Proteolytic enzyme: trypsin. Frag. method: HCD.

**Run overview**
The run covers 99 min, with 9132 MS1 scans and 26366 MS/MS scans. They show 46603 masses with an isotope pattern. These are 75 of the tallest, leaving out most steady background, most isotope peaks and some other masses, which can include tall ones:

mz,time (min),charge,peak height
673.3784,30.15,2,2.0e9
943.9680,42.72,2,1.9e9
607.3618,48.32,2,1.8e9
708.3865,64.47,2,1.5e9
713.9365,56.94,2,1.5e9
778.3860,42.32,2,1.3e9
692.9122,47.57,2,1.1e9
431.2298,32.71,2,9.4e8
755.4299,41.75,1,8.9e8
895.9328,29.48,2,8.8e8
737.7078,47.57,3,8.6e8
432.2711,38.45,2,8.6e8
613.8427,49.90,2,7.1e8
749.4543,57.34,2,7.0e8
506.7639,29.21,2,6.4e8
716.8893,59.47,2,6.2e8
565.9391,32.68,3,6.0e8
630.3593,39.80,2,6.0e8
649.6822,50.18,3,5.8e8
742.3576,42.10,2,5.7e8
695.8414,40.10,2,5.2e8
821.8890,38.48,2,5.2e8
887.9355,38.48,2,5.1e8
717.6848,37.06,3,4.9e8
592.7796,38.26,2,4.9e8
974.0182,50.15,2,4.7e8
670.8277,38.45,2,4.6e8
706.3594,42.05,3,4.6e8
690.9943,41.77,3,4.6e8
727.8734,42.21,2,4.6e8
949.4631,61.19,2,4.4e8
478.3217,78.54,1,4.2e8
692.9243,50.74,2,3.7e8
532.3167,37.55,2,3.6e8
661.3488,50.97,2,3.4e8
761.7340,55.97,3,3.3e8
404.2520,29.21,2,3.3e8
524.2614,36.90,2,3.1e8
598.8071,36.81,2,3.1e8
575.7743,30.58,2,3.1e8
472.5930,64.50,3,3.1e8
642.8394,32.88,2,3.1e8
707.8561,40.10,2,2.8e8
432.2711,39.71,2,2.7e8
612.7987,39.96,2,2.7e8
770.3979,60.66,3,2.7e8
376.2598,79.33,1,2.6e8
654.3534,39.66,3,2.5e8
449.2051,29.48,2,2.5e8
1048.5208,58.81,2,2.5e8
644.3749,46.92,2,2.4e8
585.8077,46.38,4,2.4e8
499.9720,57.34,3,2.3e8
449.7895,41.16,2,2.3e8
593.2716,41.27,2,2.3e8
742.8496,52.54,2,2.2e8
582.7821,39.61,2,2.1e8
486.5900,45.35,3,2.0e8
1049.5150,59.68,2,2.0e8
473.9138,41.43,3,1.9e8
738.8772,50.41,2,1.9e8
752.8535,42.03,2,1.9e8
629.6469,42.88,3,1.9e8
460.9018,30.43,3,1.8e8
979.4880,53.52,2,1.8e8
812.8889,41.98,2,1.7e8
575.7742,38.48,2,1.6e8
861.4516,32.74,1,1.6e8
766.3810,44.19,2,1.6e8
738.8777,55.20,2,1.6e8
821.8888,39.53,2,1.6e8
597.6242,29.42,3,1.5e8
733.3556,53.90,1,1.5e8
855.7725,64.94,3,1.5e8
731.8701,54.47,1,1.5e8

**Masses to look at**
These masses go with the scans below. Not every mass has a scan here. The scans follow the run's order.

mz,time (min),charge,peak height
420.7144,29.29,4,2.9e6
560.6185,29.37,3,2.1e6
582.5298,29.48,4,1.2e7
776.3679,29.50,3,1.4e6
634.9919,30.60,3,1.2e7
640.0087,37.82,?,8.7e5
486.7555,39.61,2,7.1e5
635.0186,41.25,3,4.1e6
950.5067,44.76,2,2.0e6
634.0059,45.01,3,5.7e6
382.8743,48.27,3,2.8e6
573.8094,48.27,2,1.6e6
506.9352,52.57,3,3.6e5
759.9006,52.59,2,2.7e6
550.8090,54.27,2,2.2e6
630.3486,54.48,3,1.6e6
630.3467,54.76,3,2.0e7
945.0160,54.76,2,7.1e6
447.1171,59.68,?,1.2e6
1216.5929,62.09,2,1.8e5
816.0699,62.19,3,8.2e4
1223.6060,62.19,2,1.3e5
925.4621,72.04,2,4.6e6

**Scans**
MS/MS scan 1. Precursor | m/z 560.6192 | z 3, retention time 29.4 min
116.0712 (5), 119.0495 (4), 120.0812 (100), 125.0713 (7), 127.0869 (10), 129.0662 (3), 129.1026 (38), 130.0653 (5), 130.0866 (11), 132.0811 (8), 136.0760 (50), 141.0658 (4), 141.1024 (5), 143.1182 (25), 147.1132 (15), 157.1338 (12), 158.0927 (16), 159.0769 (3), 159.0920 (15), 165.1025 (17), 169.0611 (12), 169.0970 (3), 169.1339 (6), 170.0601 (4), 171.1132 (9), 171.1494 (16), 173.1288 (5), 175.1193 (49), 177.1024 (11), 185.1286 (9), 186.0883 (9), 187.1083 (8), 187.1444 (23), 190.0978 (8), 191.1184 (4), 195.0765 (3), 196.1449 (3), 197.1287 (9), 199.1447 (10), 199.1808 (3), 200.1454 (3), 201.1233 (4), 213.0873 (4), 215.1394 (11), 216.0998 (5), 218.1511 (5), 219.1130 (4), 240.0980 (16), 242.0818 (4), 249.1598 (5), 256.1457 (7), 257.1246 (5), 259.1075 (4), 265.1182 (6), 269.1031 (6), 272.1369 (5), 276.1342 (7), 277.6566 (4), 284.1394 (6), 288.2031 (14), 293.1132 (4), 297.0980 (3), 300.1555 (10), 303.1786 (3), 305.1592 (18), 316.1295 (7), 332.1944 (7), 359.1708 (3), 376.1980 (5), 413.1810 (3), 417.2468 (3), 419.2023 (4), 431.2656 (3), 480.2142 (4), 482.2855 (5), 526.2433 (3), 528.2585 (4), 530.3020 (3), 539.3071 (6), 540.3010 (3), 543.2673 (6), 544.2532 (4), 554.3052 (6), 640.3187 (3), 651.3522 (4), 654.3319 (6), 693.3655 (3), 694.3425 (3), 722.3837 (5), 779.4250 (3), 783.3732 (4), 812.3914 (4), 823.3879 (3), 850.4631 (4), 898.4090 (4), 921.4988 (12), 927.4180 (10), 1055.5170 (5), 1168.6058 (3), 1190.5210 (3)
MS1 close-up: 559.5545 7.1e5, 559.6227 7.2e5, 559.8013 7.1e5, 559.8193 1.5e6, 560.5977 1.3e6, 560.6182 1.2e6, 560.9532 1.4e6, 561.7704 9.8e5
Marked peaks: 158.0927 y_1-17, 159.0920 immonium W, 169.1339 a_2, 175.1193 y_1, 197.1287 b_2, 277.6566 y_4(2+), 288.2031 y_2, 417.2468 y_3, 528.2585 y_8(2+), 554.3052 y_4, 640.3187 y_10-18(2+), 812.3914 y_6, 927.4180 y_7, 1055.5170 y_8, 1168.6058 y_9
Best candidate: VPWEIKDEEHEIR, 99%

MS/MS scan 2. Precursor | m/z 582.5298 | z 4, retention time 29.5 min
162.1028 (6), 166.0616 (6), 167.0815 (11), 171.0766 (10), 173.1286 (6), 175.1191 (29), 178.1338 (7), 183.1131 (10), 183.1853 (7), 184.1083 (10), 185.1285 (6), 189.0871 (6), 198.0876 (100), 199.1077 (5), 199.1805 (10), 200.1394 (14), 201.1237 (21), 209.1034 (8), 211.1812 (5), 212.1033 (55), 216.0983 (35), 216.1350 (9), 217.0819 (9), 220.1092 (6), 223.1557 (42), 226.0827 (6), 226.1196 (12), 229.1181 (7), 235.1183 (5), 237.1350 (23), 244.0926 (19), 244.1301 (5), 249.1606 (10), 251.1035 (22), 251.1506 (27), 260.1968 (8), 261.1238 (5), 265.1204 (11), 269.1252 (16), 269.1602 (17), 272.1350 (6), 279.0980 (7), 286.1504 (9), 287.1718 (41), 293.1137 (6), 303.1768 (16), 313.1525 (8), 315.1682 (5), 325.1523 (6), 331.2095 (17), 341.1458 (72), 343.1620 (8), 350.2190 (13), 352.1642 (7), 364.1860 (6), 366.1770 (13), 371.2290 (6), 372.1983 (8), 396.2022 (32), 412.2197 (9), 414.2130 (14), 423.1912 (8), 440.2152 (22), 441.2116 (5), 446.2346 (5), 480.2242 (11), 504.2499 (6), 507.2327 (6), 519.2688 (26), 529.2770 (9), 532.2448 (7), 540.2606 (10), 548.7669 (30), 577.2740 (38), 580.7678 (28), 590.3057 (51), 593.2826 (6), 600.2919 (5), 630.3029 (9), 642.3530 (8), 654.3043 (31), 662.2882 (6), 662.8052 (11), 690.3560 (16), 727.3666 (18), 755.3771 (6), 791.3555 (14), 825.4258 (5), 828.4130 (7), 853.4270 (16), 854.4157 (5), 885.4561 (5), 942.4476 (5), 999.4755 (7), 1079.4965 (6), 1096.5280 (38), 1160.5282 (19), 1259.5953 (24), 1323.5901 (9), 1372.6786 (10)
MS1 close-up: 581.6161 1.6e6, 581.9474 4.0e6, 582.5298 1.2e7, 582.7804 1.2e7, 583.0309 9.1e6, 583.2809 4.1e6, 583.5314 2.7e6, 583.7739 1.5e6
Marked peaks: 175.1191 y_1, 198.0876 b_3-18, 216.0983 b_3, 226.1196 int SGV-18, 244.1301 int SGV, 269.1252 int PGN, 272.1350 y_2-17, 287.1718 a_4, 315.1682 b_4, 325.1523 int NEV-18, 341.1458 int PNE, 343.1620 int NEV, 350.2190 int VHI, 366.1770 int EVH, 372.1983 y_3-64, 412.2197 b_5, 414.2130 int HIY, 440.2152 int VPNE, 480.2242 int NEVH, 507.2327 int PGNTH, 519.2688 y_4-64, 532.2448 y_9(2+), 548.7669 y_10-64(2+), 577.2740 int PNEVH, 580.7678 y_10(2+), 590.3057 y_5-64, 654.3043 y_5, 690.3560 int PNEVHI, 727.3666 y_6-64, 791.3555 y_6, 828.4130 y_7-64, 999.4755 y_9-64, 1096.5280 y_10-64, 1160.5282 y_10, 1259.5953 y_11-64, 1323.5901 y_11, 1372.6786 y_12-64
Best candidate: ASGVPNEVHIYPGNTHAFM(ox)NR, 90%

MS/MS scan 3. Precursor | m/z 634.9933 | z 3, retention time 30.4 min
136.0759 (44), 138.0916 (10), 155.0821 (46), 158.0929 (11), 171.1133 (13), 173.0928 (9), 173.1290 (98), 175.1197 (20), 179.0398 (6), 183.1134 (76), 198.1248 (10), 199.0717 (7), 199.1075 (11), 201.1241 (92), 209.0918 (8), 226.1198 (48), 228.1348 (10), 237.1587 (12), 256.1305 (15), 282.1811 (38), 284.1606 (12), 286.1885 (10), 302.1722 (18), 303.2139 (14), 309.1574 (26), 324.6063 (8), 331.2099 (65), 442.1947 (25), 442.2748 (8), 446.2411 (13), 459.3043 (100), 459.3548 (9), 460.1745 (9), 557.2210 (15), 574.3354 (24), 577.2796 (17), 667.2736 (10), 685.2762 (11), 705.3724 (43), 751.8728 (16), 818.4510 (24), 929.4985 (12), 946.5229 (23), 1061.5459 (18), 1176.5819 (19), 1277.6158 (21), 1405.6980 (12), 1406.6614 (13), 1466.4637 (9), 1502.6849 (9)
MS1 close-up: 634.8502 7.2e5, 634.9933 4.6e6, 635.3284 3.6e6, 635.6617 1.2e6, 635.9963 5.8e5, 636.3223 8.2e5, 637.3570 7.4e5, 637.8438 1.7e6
Marked peaks: 155.0821 int PG, 171.1133 int TP-28, 173.0928 int AT, 173.1290 a_2, 183.1134 b_2-18, 199.1075 int TP, 201.1241 b_2, 226.1198 int PGA, 256.1305 int TPG, 282.1811 b_3-18, 284.1606 int TVT-18, 286.1885 y_2-17, 302.1722 int TVT, 303.2139 y_2, 442.1947 int PGATD, 442.2748 y_4-17, 459.3043 y_4, 557.2210 int PGATDD, 574.3354 y_5, 705.3724 y_6, 751.8728 y_14(2+), 818.4510 y_7, 929.4985 y_8-17, 946.5229 y_8, 1061.5459 y_9, 1176.5819 y_10, 1277.6158 y_11, 1405.6980 y_13
Best candidate: VTVTPGATDDQIMDGVRK, 99%

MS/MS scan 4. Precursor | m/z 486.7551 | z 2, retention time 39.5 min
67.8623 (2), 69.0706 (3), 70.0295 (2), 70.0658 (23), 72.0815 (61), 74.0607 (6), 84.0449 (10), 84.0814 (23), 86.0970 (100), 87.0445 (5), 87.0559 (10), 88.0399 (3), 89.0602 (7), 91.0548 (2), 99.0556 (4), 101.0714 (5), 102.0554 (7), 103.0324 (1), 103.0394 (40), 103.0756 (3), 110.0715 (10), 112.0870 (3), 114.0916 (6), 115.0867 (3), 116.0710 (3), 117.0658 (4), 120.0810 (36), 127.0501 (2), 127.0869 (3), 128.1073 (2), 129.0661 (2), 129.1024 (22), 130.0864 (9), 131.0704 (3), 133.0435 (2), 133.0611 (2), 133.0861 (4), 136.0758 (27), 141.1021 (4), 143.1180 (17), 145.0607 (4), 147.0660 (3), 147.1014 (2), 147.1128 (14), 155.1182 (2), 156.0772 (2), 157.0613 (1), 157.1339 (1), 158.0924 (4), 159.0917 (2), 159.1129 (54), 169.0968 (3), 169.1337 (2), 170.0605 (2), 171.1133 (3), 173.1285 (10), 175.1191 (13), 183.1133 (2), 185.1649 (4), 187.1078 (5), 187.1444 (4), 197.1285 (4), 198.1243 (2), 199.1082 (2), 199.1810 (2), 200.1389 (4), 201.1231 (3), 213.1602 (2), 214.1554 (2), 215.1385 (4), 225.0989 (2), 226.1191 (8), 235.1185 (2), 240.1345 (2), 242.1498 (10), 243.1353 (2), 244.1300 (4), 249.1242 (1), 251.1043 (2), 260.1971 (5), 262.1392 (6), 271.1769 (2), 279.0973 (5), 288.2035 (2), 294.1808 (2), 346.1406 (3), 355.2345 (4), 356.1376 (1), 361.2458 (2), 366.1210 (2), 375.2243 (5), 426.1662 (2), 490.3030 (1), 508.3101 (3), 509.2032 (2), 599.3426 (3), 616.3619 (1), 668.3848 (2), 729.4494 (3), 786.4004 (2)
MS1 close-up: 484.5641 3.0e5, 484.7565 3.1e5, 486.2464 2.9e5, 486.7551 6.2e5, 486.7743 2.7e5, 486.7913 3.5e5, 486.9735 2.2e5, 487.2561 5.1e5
Marked peaks: 72.0815 immonium V, 74.0607 immonium T, 84.0814 immonium K-17, 86.0970 immonium L/I, 88.0399 immonium D, 120.0810 immonium F, 129.1024 y_1-18, 130.0864 y_1-17, 136.0758 immonium Y, 147.1128 y_1, 159.1129 a_2, 169.0968 b_2-18, 187.1078 b_2, 187.1444 int TL-28, 197.1285 int TL-18, 215.1385 int TL, 249.1242 int FT, 251.1043 int YD-28, 260.1971 y_2, 279.0973 int YD, 361.2458 y_3, 426.1662 int YDF, 490.3030 y_4-18, 508.3101 y_4, 786.4004 y_6
Best candidate: SVYDFTLK, 98%

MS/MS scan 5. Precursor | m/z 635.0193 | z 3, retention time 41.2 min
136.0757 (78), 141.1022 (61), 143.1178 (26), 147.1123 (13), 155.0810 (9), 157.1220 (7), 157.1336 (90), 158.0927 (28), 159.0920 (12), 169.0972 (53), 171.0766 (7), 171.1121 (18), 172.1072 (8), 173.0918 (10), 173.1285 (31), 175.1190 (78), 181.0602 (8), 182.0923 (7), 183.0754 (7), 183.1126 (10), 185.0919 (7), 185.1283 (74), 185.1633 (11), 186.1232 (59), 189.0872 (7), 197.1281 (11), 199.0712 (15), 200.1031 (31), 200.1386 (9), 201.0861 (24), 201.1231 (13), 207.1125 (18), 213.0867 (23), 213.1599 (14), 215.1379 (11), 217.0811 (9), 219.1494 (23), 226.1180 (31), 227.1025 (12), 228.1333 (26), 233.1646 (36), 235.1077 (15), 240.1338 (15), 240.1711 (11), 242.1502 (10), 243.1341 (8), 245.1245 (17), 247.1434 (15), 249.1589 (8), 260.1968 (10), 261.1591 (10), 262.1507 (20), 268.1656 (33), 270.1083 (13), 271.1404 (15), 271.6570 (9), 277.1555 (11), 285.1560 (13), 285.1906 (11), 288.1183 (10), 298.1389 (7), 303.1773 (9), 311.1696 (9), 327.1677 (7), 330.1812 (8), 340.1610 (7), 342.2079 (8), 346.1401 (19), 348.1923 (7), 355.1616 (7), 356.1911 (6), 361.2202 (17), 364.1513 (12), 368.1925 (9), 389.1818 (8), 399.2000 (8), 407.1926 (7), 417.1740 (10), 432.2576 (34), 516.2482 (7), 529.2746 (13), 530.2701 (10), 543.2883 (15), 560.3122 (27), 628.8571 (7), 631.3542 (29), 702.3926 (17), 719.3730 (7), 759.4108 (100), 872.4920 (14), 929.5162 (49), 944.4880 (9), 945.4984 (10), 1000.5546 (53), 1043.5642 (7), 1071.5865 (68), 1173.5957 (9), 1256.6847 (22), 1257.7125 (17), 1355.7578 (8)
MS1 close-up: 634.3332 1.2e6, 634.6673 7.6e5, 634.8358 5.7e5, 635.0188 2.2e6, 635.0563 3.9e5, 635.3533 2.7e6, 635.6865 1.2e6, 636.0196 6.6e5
Marked peaks: 143.1178 int GI-28, 157.1336 a_2, 158.0927 y_1-17, 171.1121 int GI, 172.1072 y_3-18(2+), 173.0918 int AE-28, 175.1190 y_1, 183.0754 int AE-18, 185.1283 b_2, 189.0872 int ES-28, 199.0712 int ES-18, 200.1031 int AQ, 201.0861 int AE, 207.1125 int SF-28, 217.0811 int ES, 219.1494 int FV-28, 228.1333 int GIG, 235.1077 int SF, 242.1502 int AGI, 245.1245 y_2-17, 247.1434 int FV, 262.1507 y_2, 270.1083 int AES-18, 271.1404 int AAQ, 271.6570 y_5-18(2+), 285.1906 int VK(cam), 288.1183 int AES, 346.1401 int ESF-18, 361.2202 y_3, 364.1513 int ESF, 432.2576 y_4, 530.2701 b_5-18, 543.2883 y_5-17, 560.3122 y_5, 628.8571 y_13(2+), 631.3542 y_6, 702.3926 y_7, 759.4108 y_8, 872.4920 y_9, 929.5162 y_10, 1000.5546 y_11, 1071.5865 y_12, 1355.7578 y_14
Best candidate: IAESFVK(cam)AAGIGAAQAVSR, 60%; or (cam)-IAESFVKAAGIGAAQAVSR, 30%
Localization is not certain.

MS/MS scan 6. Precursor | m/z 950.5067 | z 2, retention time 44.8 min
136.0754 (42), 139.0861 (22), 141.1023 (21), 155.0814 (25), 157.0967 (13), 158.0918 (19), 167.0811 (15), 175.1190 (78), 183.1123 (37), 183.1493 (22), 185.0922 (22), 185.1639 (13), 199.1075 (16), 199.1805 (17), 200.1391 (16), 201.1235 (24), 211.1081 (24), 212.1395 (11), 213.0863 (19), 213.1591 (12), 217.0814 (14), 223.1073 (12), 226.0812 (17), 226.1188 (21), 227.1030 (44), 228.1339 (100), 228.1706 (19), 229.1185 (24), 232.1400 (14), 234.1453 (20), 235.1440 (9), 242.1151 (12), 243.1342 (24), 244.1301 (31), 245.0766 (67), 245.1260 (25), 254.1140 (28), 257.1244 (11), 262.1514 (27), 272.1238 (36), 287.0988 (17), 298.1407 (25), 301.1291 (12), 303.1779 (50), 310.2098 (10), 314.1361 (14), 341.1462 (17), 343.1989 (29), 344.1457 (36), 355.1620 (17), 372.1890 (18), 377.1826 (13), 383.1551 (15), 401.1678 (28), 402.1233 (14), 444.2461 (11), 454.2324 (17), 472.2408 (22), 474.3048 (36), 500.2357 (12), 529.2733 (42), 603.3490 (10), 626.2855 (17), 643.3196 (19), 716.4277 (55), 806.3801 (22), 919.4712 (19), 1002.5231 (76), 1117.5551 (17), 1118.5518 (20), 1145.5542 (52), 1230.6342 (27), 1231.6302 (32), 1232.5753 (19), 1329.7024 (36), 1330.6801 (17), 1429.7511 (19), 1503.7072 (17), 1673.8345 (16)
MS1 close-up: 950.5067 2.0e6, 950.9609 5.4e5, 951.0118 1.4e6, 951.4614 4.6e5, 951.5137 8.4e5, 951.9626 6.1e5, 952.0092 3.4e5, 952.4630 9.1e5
Marked peaks: 158.0918 y_1-17, 175.1190 y_1, 228.1706 b_2, 245.1260 y_2-17, 262.1514 y_2, 287.0988 int DGN, 343.1989 b_3, 344.1457 int DEV, 402.1233 int DGND, 444.2461 a_4, 454.2324 b_4-18, 472.2408 b_4, 474.3048 y_4, 603.3490 y_5, 716.4277 y_6, 1002.5231 y_9, 1117.5551 y_10, 1118.5518 y_10 iso1, 1230.6342 y_11, 1231.6302 y_11 iso1, 1329.7024 y_12
Best candidate: VKDEVVLDGNDIELVSR, 99%

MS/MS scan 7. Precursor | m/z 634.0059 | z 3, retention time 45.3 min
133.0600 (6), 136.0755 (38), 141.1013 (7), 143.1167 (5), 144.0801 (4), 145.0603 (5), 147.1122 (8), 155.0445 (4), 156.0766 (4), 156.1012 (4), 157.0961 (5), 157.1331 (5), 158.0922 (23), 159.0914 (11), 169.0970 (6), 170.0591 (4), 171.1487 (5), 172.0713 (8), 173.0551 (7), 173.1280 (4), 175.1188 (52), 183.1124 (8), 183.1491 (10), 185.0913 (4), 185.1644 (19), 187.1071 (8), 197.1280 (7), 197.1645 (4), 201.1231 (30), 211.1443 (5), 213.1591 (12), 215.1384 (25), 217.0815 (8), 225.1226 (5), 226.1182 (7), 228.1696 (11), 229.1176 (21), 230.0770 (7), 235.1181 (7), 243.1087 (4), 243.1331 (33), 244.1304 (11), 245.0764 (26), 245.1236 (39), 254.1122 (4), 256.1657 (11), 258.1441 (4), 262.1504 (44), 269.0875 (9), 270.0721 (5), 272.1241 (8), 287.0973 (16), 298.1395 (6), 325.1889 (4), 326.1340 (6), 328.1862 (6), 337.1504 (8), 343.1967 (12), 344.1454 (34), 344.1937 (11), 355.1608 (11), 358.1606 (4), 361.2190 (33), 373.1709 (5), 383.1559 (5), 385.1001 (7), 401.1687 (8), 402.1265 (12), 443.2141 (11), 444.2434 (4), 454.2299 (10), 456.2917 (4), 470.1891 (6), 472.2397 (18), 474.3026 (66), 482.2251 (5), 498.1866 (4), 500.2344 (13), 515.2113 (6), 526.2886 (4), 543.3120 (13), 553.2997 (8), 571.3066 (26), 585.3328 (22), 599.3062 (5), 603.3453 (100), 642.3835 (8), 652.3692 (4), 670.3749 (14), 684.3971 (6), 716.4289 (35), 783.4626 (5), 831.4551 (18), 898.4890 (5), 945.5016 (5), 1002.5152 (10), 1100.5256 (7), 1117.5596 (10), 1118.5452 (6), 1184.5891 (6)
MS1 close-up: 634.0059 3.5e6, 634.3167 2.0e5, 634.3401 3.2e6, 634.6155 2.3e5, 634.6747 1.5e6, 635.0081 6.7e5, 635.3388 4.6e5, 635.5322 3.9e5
The same neutral mass as scan 6, in a different charge state. Recurring here: scan 6's b_3, b_4, y_1, y_2, y_4, y_5, y_6 and y_9.
Marked peaks: 145.0603 int DG-28, 158.0922 y_1-17, 169.0970 int VS-18, 172.0713 int GN, 173.0551 int DG, 175.1188 y_1, 185.1644 int VL-28, 187.1071 int VS, 201.1231 int EV-28, 211.1443 b_2-17, 213.1591 int VL, 215.1384 int IE-28, 217.0815 int DE-28, 225.1226 int IE-18, 228.1696 b_2, 229.1176 int EV, 230.0770 int ND, 243.1331 int IE, 244.1304 int KD, 245.0764 int DE, 245.1236 y_2-17, 262.1504 y_2, 287.0973 int DGN, 325.1889 b_3-18, 326.1340 int DEV-18, 328.1862 int EVV, 343.1967 b_3, 344.1454 int DEV, 344.1937 y_3-17, 355.1608 int KDE-18, 358.1606 int DIE, 361.2190 y_3, 373.1709 int KDE, 402.1265 int DGND, 443.2141 int DEVV, 444.2434 a_4, 454.2299 b_4-18, 456.2917 y_4-18, 472.2397 b_4, 474.3026 y_4, 543.3120 a_5, 553.2997 b_5-18, 571.3066 b_5, 585.3328 y_5-18, 603.3453 y_5, 642.3835 a_6, 652.3692 b_6-18, 670.3749 b_6, 716.4289 y_6, 783.4626 b_7, 831.4551 y_7, 898.4890 b_8, 945.5016 y_8, 1002.5152 y_9, 1100.5256 y_10-17, 1184.5891 b_11
Best candidate: VKDEVVLDGNDIELVSR, 99%

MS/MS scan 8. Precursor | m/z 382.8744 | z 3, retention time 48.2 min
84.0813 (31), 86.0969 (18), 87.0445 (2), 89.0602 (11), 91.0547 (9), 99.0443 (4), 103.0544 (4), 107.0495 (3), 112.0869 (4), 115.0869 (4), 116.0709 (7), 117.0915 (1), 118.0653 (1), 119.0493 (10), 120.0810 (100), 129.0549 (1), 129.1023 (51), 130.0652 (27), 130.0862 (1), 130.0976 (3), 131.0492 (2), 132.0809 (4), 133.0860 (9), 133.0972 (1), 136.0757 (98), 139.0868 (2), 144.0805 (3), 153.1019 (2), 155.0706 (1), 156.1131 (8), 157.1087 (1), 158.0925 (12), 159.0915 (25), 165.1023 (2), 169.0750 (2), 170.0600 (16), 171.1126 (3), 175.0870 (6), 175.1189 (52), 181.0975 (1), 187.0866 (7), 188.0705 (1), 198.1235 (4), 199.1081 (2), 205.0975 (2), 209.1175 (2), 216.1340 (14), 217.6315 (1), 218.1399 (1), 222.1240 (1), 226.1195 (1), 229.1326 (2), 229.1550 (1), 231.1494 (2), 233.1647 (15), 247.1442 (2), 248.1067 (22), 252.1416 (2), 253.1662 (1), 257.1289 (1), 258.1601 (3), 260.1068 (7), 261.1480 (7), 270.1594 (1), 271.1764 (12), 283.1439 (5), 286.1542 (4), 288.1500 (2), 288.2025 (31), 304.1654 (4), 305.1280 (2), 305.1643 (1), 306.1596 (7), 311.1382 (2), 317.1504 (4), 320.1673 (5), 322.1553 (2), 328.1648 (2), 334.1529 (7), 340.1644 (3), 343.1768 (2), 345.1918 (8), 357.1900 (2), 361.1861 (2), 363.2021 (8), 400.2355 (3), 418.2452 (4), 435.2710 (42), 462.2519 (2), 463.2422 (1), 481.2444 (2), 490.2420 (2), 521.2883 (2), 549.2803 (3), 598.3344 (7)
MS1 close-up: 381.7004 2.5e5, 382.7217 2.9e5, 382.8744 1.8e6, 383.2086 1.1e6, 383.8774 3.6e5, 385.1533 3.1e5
Marked peaks: 84.0813 immonium K-17, 86.0969 immonium L/I, 112.0869 immonium R-17, 120.0810 immonium F, 136.0757 immonium Y, 157.1087 y_1-18, 158.0925 y_1-17, 159.0915 immonium W, 175.1189 y_1, 198.1235 b_2-18, 199.1081 b_2-17, 216.1340 b_2, 218.1399 y_3(2+), 271.1764 y_2-17, 283.1439 int YF-28, 288.2025 y_2, 306.1596 int FW-28, 311.1382 int YF, 334.1529 int FW, 345.1918 b_3-18, 363.2021 b_3, 418.2452 y_3-17, 435.2710 y_3, 462.2519 int KFW, 521.2883 a_4, 549.2803 b_4, 598.3344 y_4
Best candidate: SKFWYFLR, 99%

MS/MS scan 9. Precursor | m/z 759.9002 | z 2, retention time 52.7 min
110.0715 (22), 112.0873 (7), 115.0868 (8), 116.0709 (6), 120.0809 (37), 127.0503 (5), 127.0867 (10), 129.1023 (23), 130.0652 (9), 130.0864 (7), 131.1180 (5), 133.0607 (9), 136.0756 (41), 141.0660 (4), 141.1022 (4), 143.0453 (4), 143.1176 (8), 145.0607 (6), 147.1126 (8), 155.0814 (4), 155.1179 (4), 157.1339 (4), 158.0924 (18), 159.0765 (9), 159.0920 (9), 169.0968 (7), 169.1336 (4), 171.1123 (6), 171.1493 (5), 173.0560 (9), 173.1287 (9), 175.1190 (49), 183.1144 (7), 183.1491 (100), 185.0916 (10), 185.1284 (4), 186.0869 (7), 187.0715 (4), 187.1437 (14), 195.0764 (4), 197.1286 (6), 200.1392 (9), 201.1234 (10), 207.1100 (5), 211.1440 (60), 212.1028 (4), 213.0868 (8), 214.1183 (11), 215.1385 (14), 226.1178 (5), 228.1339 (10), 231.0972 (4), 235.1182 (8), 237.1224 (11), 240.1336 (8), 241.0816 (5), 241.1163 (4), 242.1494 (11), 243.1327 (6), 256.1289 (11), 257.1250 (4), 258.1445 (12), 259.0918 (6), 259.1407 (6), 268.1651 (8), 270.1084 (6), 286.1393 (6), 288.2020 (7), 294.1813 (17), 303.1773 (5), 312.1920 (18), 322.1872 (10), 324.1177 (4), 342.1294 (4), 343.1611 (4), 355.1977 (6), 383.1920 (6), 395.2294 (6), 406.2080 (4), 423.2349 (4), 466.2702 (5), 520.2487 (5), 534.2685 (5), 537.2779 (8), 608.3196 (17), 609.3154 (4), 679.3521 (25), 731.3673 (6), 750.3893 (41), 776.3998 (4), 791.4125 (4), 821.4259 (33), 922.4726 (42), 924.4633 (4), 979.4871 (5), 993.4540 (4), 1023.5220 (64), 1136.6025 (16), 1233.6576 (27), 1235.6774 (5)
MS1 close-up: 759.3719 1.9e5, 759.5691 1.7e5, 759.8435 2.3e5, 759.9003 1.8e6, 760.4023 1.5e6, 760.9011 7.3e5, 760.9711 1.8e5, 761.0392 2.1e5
Marked peaks: 112.0873 immonium R-17, 120.0809 immonium F, 145.0607 a_2, 158.0924 y_1-17, 173.0560 b_2, 175.1190 y_1, 214.1183 int AAA, 257.1250 int AAN, 258.1445 a_3, 259.1407 y_2-17, 268.1651 int GIP, 286.1393 b_3, 294.1813 int PLT-18, 312.1920 int PLT, 355.1977 a_4, 383.1920 b_4, 406.2080 y_3-17, 423.2349 y_3, 520.2487 y_4-17, 537.2779 y_4, 608.3196 y_5, 679.3521 y_6, 750.3893 y_7, 821.4259 y_8, 922.4726 y_9, 1023.5220 y_10, 1136.6025 y_11, 1233.6576 y_12
Best candidate: N(deam)GIPLTTAAAANFTR, 98%

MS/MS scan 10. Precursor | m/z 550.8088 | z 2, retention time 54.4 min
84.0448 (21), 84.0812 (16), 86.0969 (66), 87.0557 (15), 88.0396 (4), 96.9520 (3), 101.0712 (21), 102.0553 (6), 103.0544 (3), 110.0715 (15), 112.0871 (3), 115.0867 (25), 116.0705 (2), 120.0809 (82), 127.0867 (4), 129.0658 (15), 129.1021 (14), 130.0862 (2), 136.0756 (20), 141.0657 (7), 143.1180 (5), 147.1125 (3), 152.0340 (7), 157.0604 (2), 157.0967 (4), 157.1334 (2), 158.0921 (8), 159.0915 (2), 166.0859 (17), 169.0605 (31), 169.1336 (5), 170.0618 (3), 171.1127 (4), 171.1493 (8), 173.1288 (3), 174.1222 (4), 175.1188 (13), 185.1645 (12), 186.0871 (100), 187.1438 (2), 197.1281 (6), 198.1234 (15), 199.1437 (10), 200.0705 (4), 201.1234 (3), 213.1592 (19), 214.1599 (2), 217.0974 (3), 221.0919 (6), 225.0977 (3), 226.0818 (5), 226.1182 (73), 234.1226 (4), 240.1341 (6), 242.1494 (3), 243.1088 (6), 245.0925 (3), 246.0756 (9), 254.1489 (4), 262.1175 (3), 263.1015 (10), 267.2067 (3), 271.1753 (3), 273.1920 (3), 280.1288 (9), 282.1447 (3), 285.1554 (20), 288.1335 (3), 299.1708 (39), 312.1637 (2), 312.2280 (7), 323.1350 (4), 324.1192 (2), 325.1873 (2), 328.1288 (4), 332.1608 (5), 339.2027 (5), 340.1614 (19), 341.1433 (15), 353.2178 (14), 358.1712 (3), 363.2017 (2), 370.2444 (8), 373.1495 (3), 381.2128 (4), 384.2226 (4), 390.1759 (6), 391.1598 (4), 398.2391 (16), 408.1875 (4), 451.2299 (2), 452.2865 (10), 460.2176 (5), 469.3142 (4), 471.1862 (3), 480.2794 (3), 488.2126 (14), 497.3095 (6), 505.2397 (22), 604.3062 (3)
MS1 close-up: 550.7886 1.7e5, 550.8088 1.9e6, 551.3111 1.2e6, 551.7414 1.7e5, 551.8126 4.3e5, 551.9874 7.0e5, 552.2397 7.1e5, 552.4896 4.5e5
Marked peaks: nothing assigned
Best candidate: unknown

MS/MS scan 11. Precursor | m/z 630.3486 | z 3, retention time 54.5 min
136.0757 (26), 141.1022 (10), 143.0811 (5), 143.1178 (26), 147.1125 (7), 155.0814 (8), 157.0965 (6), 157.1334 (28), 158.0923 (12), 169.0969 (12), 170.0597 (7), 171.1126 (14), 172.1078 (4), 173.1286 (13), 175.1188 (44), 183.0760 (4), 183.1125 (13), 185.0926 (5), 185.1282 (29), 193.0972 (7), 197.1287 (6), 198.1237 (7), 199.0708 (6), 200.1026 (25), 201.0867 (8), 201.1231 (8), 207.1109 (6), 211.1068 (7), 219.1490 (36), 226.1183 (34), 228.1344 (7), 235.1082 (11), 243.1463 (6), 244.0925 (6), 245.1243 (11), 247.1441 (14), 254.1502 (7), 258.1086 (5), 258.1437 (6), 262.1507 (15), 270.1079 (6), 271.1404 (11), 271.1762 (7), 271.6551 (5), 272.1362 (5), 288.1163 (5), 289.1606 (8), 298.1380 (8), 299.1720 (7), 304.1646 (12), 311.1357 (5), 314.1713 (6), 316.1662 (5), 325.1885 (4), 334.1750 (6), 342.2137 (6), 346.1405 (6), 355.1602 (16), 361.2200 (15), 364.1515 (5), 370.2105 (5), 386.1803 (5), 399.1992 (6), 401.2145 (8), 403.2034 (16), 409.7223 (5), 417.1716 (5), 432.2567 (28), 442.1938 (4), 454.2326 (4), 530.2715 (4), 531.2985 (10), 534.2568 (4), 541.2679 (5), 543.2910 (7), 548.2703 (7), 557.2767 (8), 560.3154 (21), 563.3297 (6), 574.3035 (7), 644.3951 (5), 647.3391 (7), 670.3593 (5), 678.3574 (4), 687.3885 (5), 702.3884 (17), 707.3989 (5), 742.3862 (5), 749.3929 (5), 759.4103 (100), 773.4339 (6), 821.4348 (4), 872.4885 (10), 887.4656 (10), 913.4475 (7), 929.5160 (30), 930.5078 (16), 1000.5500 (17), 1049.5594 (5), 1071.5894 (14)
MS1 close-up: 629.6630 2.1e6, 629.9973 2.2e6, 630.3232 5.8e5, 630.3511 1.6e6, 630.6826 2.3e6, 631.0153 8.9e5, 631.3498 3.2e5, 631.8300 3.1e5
Marked peaks: nothing assigned
Best candidate: unassigned

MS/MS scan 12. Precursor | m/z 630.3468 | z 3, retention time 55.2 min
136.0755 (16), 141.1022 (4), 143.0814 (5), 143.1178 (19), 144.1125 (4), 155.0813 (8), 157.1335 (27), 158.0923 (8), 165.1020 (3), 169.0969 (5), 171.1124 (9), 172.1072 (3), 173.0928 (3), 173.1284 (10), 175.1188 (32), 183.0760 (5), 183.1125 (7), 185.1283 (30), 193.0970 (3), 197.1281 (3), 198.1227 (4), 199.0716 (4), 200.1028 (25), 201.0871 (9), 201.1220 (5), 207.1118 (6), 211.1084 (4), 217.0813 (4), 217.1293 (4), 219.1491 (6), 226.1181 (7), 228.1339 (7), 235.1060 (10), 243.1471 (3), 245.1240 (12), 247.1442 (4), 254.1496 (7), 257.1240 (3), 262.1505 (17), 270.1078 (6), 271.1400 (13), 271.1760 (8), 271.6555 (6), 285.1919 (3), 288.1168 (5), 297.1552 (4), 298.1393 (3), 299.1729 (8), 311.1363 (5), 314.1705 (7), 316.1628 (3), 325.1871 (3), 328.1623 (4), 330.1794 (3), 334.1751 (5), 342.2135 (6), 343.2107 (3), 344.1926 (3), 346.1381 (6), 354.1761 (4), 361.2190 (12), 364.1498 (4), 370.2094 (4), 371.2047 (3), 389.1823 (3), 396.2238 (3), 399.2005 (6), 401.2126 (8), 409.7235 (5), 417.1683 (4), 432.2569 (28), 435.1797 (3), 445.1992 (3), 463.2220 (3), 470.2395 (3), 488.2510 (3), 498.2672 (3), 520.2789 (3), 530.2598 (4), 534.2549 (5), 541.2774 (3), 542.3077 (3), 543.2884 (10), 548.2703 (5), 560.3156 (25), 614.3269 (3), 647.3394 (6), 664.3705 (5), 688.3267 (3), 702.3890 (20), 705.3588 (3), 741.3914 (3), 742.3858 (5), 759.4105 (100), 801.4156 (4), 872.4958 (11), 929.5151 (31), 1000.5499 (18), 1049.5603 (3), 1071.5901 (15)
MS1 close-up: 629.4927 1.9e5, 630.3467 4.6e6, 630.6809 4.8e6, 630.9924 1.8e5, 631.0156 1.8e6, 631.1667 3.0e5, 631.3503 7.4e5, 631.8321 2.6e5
Marked peaks: 143.0814 int AA, 143.1178 int GI-28, 157.1335 a_2, 158.0923 y_1-17, 171.1124 int GI, 172.1072 y_3-18(2+), 173.0928 int AE-28, 175.1188 y_1, 183.0760 int AE-18, 185.1283 b_2, 199.0716 int ES-18, 200.1028 int AQ, 201.0871 int AE, 207.1118 int SF-28, 217.0813 int ES, 219.1491 int FV-28, 228.1339 int GIG, 235.1060 int SF, 243.1471 int K(carb)A, 245.1240 y_2-17, 247.1442 int FV, 262.1505 y_2, 270.1078 int AES-18, 271.1400 int AAQ, 271.1760 int VK(carb), 271.6555 y_5-18(2+), 288.1168 int AES, 299.1729 int QAV, 314.1705 b_3, 316.1628 int SFV-18, 328.1623 int GAAQ, 334.1751 int SFV, 342.2135 int VK(carb)A, 343.2107 y_3-18, 344.1926 y_3-17, 346.1381 int ESF-18, 361.2190 y_3, 364.1498 int ESF, 370.2094 int AQAV, 371.2047 y_8-18(2+), 401.2126 b_7-17(2+), 409.7235 b_7(2+), 432.2569 y_4, 463.2220 int ESFV, 520.2789 a_5, 530.2598 b_5-18, 542.3077 y_5-18, 543.2884 y_5-17, 548.2703 b_5, 560.3156 y_5, 614.3269 y_6-17, 647.3394 b_6, 702.3890 y_7, 742.3858 y_8-17, 759.4105 y_8, 801.4156 b_7-17, 872.4958 y_9, 929.5151 y_10, 1000.5499 y_11, 1071.5901 y_12
Best candidate: IAESFVK(carb)AAGIGAAQAVSR, 90%

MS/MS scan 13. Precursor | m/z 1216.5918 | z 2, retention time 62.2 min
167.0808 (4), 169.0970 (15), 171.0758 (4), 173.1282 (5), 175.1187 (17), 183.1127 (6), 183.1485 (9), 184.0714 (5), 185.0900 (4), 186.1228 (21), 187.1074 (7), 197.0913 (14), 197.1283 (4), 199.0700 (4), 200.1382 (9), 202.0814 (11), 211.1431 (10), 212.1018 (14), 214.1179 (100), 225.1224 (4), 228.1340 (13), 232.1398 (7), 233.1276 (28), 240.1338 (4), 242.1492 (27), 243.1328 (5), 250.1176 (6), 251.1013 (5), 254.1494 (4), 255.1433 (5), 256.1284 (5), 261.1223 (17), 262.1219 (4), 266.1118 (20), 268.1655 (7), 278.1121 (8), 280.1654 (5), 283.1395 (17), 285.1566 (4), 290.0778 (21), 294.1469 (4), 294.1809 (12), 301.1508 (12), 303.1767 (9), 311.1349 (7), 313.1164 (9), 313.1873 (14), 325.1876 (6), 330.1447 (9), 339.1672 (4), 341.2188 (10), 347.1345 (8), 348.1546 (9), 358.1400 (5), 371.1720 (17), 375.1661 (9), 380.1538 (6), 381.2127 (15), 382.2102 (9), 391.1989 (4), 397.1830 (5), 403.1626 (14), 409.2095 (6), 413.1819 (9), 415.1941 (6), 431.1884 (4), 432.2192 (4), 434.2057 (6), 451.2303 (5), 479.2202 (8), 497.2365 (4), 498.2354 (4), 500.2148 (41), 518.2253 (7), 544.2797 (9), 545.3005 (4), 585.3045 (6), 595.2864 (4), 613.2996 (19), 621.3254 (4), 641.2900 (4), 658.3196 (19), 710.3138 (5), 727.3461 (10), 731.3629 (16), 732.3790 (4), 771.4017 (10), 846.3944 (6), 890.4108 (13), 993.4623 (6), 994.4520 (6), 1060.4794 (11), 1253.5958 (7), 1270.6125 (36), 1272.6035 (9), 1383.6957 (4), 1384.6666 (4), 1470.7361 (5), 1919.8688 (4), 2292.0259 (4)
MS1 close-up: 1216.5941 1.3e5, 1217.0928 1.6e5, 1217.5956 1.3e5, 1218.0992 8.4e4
Marked peaks: 186.1228 a_2, 197.0913 b_2-17, 214.1179 b_2, 283.1395 int NVS-18, 294.1809 y_2, 301.1508 int NVS, 313.1873 b_3, 330.1447 int PYS-18, 348.1546 int PYS, 371.1720 int PIC(cam), 375.1661 int NPY, 381.2127 y_3, 382.2102 b_4-18, 391.1989 int INY, 403.1626 int IC(cam)E, 415.1941 int NVSN, 497.2365 b_5-17, 500.2148 int PIC(cam)E, 544.2797 y_4, 613.2996 int PIC(cam)EI, 641.2900 y_5-17, 658.3196 y_5, 727.3461 int PIC(cam)EIN, 771.4017 y_6, 1060.4794 y_8, 1253.5958 y_10-17, 1270.6125 y_10, 1383.6957 y_11, 1470.7361 y_12
Best candidate: VNVSNPYSTSIPIC(cam)EINYSFK, 99%

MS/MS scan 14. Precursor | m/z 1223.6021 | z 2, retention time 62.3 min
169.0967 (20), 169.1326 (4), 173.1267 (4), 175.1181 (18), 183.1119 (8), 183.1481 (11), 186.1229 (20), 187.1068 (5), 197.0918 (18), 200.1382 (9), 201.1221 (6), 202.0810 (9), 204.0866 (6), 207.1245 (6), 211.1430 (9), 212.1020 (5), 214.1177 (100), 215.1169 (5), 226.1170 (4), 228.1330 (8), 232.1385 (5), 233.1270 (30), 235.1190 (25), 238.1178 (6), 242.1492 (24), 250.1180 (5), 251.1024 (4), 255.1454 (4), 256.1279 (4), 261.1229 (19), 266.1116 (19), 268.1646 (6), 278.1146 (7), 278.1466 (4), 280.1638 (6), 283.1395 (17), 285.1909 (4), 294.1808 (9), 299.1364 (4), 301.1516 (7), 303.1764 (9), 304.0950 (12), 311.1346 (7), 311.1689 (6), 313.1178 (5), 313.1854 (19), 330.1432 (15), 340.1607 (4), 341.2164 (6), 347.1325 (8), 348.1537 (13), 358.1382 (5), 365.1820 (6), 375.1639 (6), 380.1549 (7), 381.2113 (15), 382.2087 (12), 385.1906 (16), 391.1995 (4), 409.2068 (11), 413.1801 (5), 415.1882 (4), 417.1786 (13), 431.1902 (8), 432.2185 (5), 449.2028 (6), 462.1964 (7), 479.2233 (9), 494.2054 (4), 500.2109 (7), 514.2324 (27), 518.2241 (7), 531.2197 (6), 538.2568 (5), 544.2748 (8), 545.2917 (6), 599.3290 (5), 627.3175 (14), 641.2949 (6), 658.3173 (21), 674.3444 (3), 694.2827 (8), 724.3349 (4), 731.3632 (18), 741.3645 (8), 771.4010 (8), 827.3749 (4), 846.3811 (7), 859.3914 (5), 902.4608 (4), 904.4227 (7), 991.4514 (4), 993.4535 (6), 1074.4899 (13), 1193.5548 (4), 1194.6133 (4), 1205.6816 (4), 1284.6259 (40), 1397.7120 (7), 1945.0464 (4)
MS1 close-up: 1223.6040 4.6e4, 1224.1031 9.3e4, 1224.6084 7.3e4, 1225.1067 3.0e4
Compared with scan 13, the neutral mass is about 14.02 Da heavier. Shared peaks include that scan's b_2, b_3, y_2, y_3, y_4, y_5 and y_6. Shifted by that mass: that scan's y_8 to 1074.4899, y_10 to 1284.6259, y_11 to 1397.7120.
Marked peaks: 186.1229 a_2, 197.0918 b_2-17, 214.1177 b_2, 283.1395 int NVS-18, 285.1909 a_3, 294.1808 y_2, 299.1364 int SNP, 301.1516 int NVS, 313.1854 b_3, 330.1432 int PYS-18, 348.1537 int PYS, 375.1639 int NPY, 381.2113 y_3, 382.2087 b_4-18, 391.1995 int INY, 417.1786 int IC(cam)E(me), 449.2028 int PYST, 462.1964 int SNPY, 514.2324 int PIC(cam)E(me), 531.2197 int C(cam)E(me)IN, 544.2748 y_4, 627.3175 int PIC(cam)E(me)I, 641.2949 y_5-17, 658.3173 y_5, 771.4010 y_6, 1074.4899 y_8, 1284.6259 y_10, 1397.7120 y_11
Best candidate: VNVSNPYSTSIPIC(cam)E(me)INYSFK, 90%

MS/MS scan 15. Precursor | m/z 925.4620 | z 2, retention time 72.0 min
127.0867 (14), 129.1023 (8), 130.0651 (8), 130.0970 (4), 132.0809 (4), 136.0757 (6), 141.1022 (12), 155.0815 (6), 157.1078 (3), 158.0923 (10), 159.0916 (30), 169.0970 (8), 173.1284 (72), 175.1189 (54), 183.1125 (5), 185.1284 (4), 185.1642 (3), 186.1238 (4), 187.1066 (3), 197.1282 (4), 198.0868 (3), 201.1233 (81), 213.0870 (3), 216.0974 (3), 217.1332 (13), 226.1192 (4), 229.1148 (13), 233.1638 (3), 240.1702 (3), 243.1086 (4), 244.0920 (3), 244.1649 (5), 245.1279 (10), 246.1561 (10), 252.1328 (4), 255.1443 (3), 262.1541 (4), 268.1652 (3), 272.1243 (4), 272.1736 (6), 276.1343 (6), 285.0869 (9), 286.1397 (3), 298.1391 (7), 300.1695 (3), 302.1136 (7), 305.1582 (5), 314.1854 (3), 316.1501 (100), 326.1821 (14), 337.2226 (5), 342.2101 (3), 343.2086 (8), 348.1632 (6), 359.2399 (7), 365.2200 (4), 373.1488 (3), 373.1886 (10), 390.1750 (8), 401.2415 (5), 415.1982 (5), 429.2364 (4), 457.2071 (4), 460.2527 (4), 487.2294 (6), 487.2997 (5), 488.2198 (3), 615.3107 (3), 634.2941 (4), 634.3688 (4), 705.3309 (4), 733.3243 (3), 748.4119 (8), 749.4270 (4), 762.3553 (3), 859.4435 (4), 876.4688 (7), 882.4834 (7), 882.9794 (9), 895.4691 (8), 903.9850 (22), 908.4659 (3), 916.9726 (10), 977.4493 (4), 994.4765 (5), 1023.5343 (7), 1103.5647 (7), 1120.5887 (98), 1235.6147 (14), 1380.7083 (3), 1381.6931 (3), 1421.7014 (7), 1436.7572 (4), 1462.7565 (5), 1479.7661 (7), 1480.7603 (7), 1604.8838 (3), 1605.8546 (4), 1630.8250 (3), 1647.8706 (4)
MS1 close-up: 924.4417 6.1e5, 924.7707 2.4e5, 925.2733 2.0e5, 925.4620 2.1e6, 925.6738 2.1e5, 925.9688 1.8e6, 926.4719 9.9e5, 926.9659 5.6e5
Marked peaks: 157.1078 y_1-18, 158.0923 y_1-17, 159.0916 immonium W, 173.1284 a_2, 175.1189 y_1, 183.1125 b_2-18, 185.1284 int LA, 201.1233 b_2, 213.0870 int DP, 217.1332 int PF-28, 243.1086 int QN, 245.1279 int PF, 246.1561 y_2, 272.1736 int LW-28, 276.1343 int FQ, 298.1391 b_3-18, 300.1695 int LW, 302.1136 int WD, 316.1501 b_3, 342.2101 y_3-17, 359.2399 y_3, 373.1886 int PFQ, 390.1750 int FQN, 401.2415 a_4, 415.1982 int DLW, 429.2364 b_4, 460.2527 int FQLA, 487.2294 int PFQN, 487.2997 y_4, 615.3107 b_5, 634.2941 int PFQNF, 634.3688 y_5, 748.4119 y_6, 762.3553 int PFQNFQ, 859.4435 y_7-17, 876.4688 y_7, 1023.5343 y_8, 1103.5647 y_9-17, 1120.5887 y_9, 1235.6147 y_10, 1421.7014 y_11
Best candidate: SLDLWDPFQNFQLAR, 99%

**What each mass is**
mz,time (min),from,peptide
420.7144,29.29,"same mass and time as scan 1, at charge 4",VPWEIKDEEHEIR
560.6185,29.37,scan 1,VPWEIKDEEHEIR
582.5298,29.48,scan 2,ASGVPNEVHIYPGNTHAFM(ox)NR
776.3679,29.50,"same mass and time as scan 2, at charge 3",ASGVPNEVHIYPGNTHAFM(ox)NR
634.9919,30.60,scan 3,VTVTPGATDDQIMDGVRK
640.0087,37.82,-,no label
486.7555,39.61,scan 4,SVYDFTLK
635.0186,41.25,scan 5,IAESFVK(cam)AAGIGAAQAVSR (site uncertain)
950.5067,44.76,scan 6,VKDEVVLDGNDIELVSR
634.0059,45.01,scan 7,VKDEVVLDGNDIELVSR
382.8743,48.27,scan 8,SKFWYFLR
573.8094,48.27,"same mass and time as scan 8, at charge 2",SKFWYFLR
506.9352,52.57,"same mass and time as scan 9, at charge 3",N(deam)GIPLTTAAAANFTR
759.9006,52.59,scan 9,N(deam)GIPLTTAAAANFTR
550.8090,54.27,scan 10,no label
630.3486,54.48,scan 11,no label
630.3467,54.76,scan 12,IAESFVK(carb)AAGIGAAQAVSR
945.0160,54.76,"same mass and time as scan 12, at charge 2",IAESFVK(carb)AAGIGAAQAVSR
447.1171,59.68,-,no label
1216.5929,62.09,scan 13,VNVSNPYSTSIPIC(cam)EINYSFK
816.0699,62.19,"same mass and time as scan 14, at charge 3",VNVSNPYSTSIPIC(cam)E(me)INYSFK
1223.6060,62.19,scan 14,VNVSNPYSTSIPIC(cam)E(me)INYSFK
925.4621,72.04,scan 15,SLDLWDPFQNFQLAR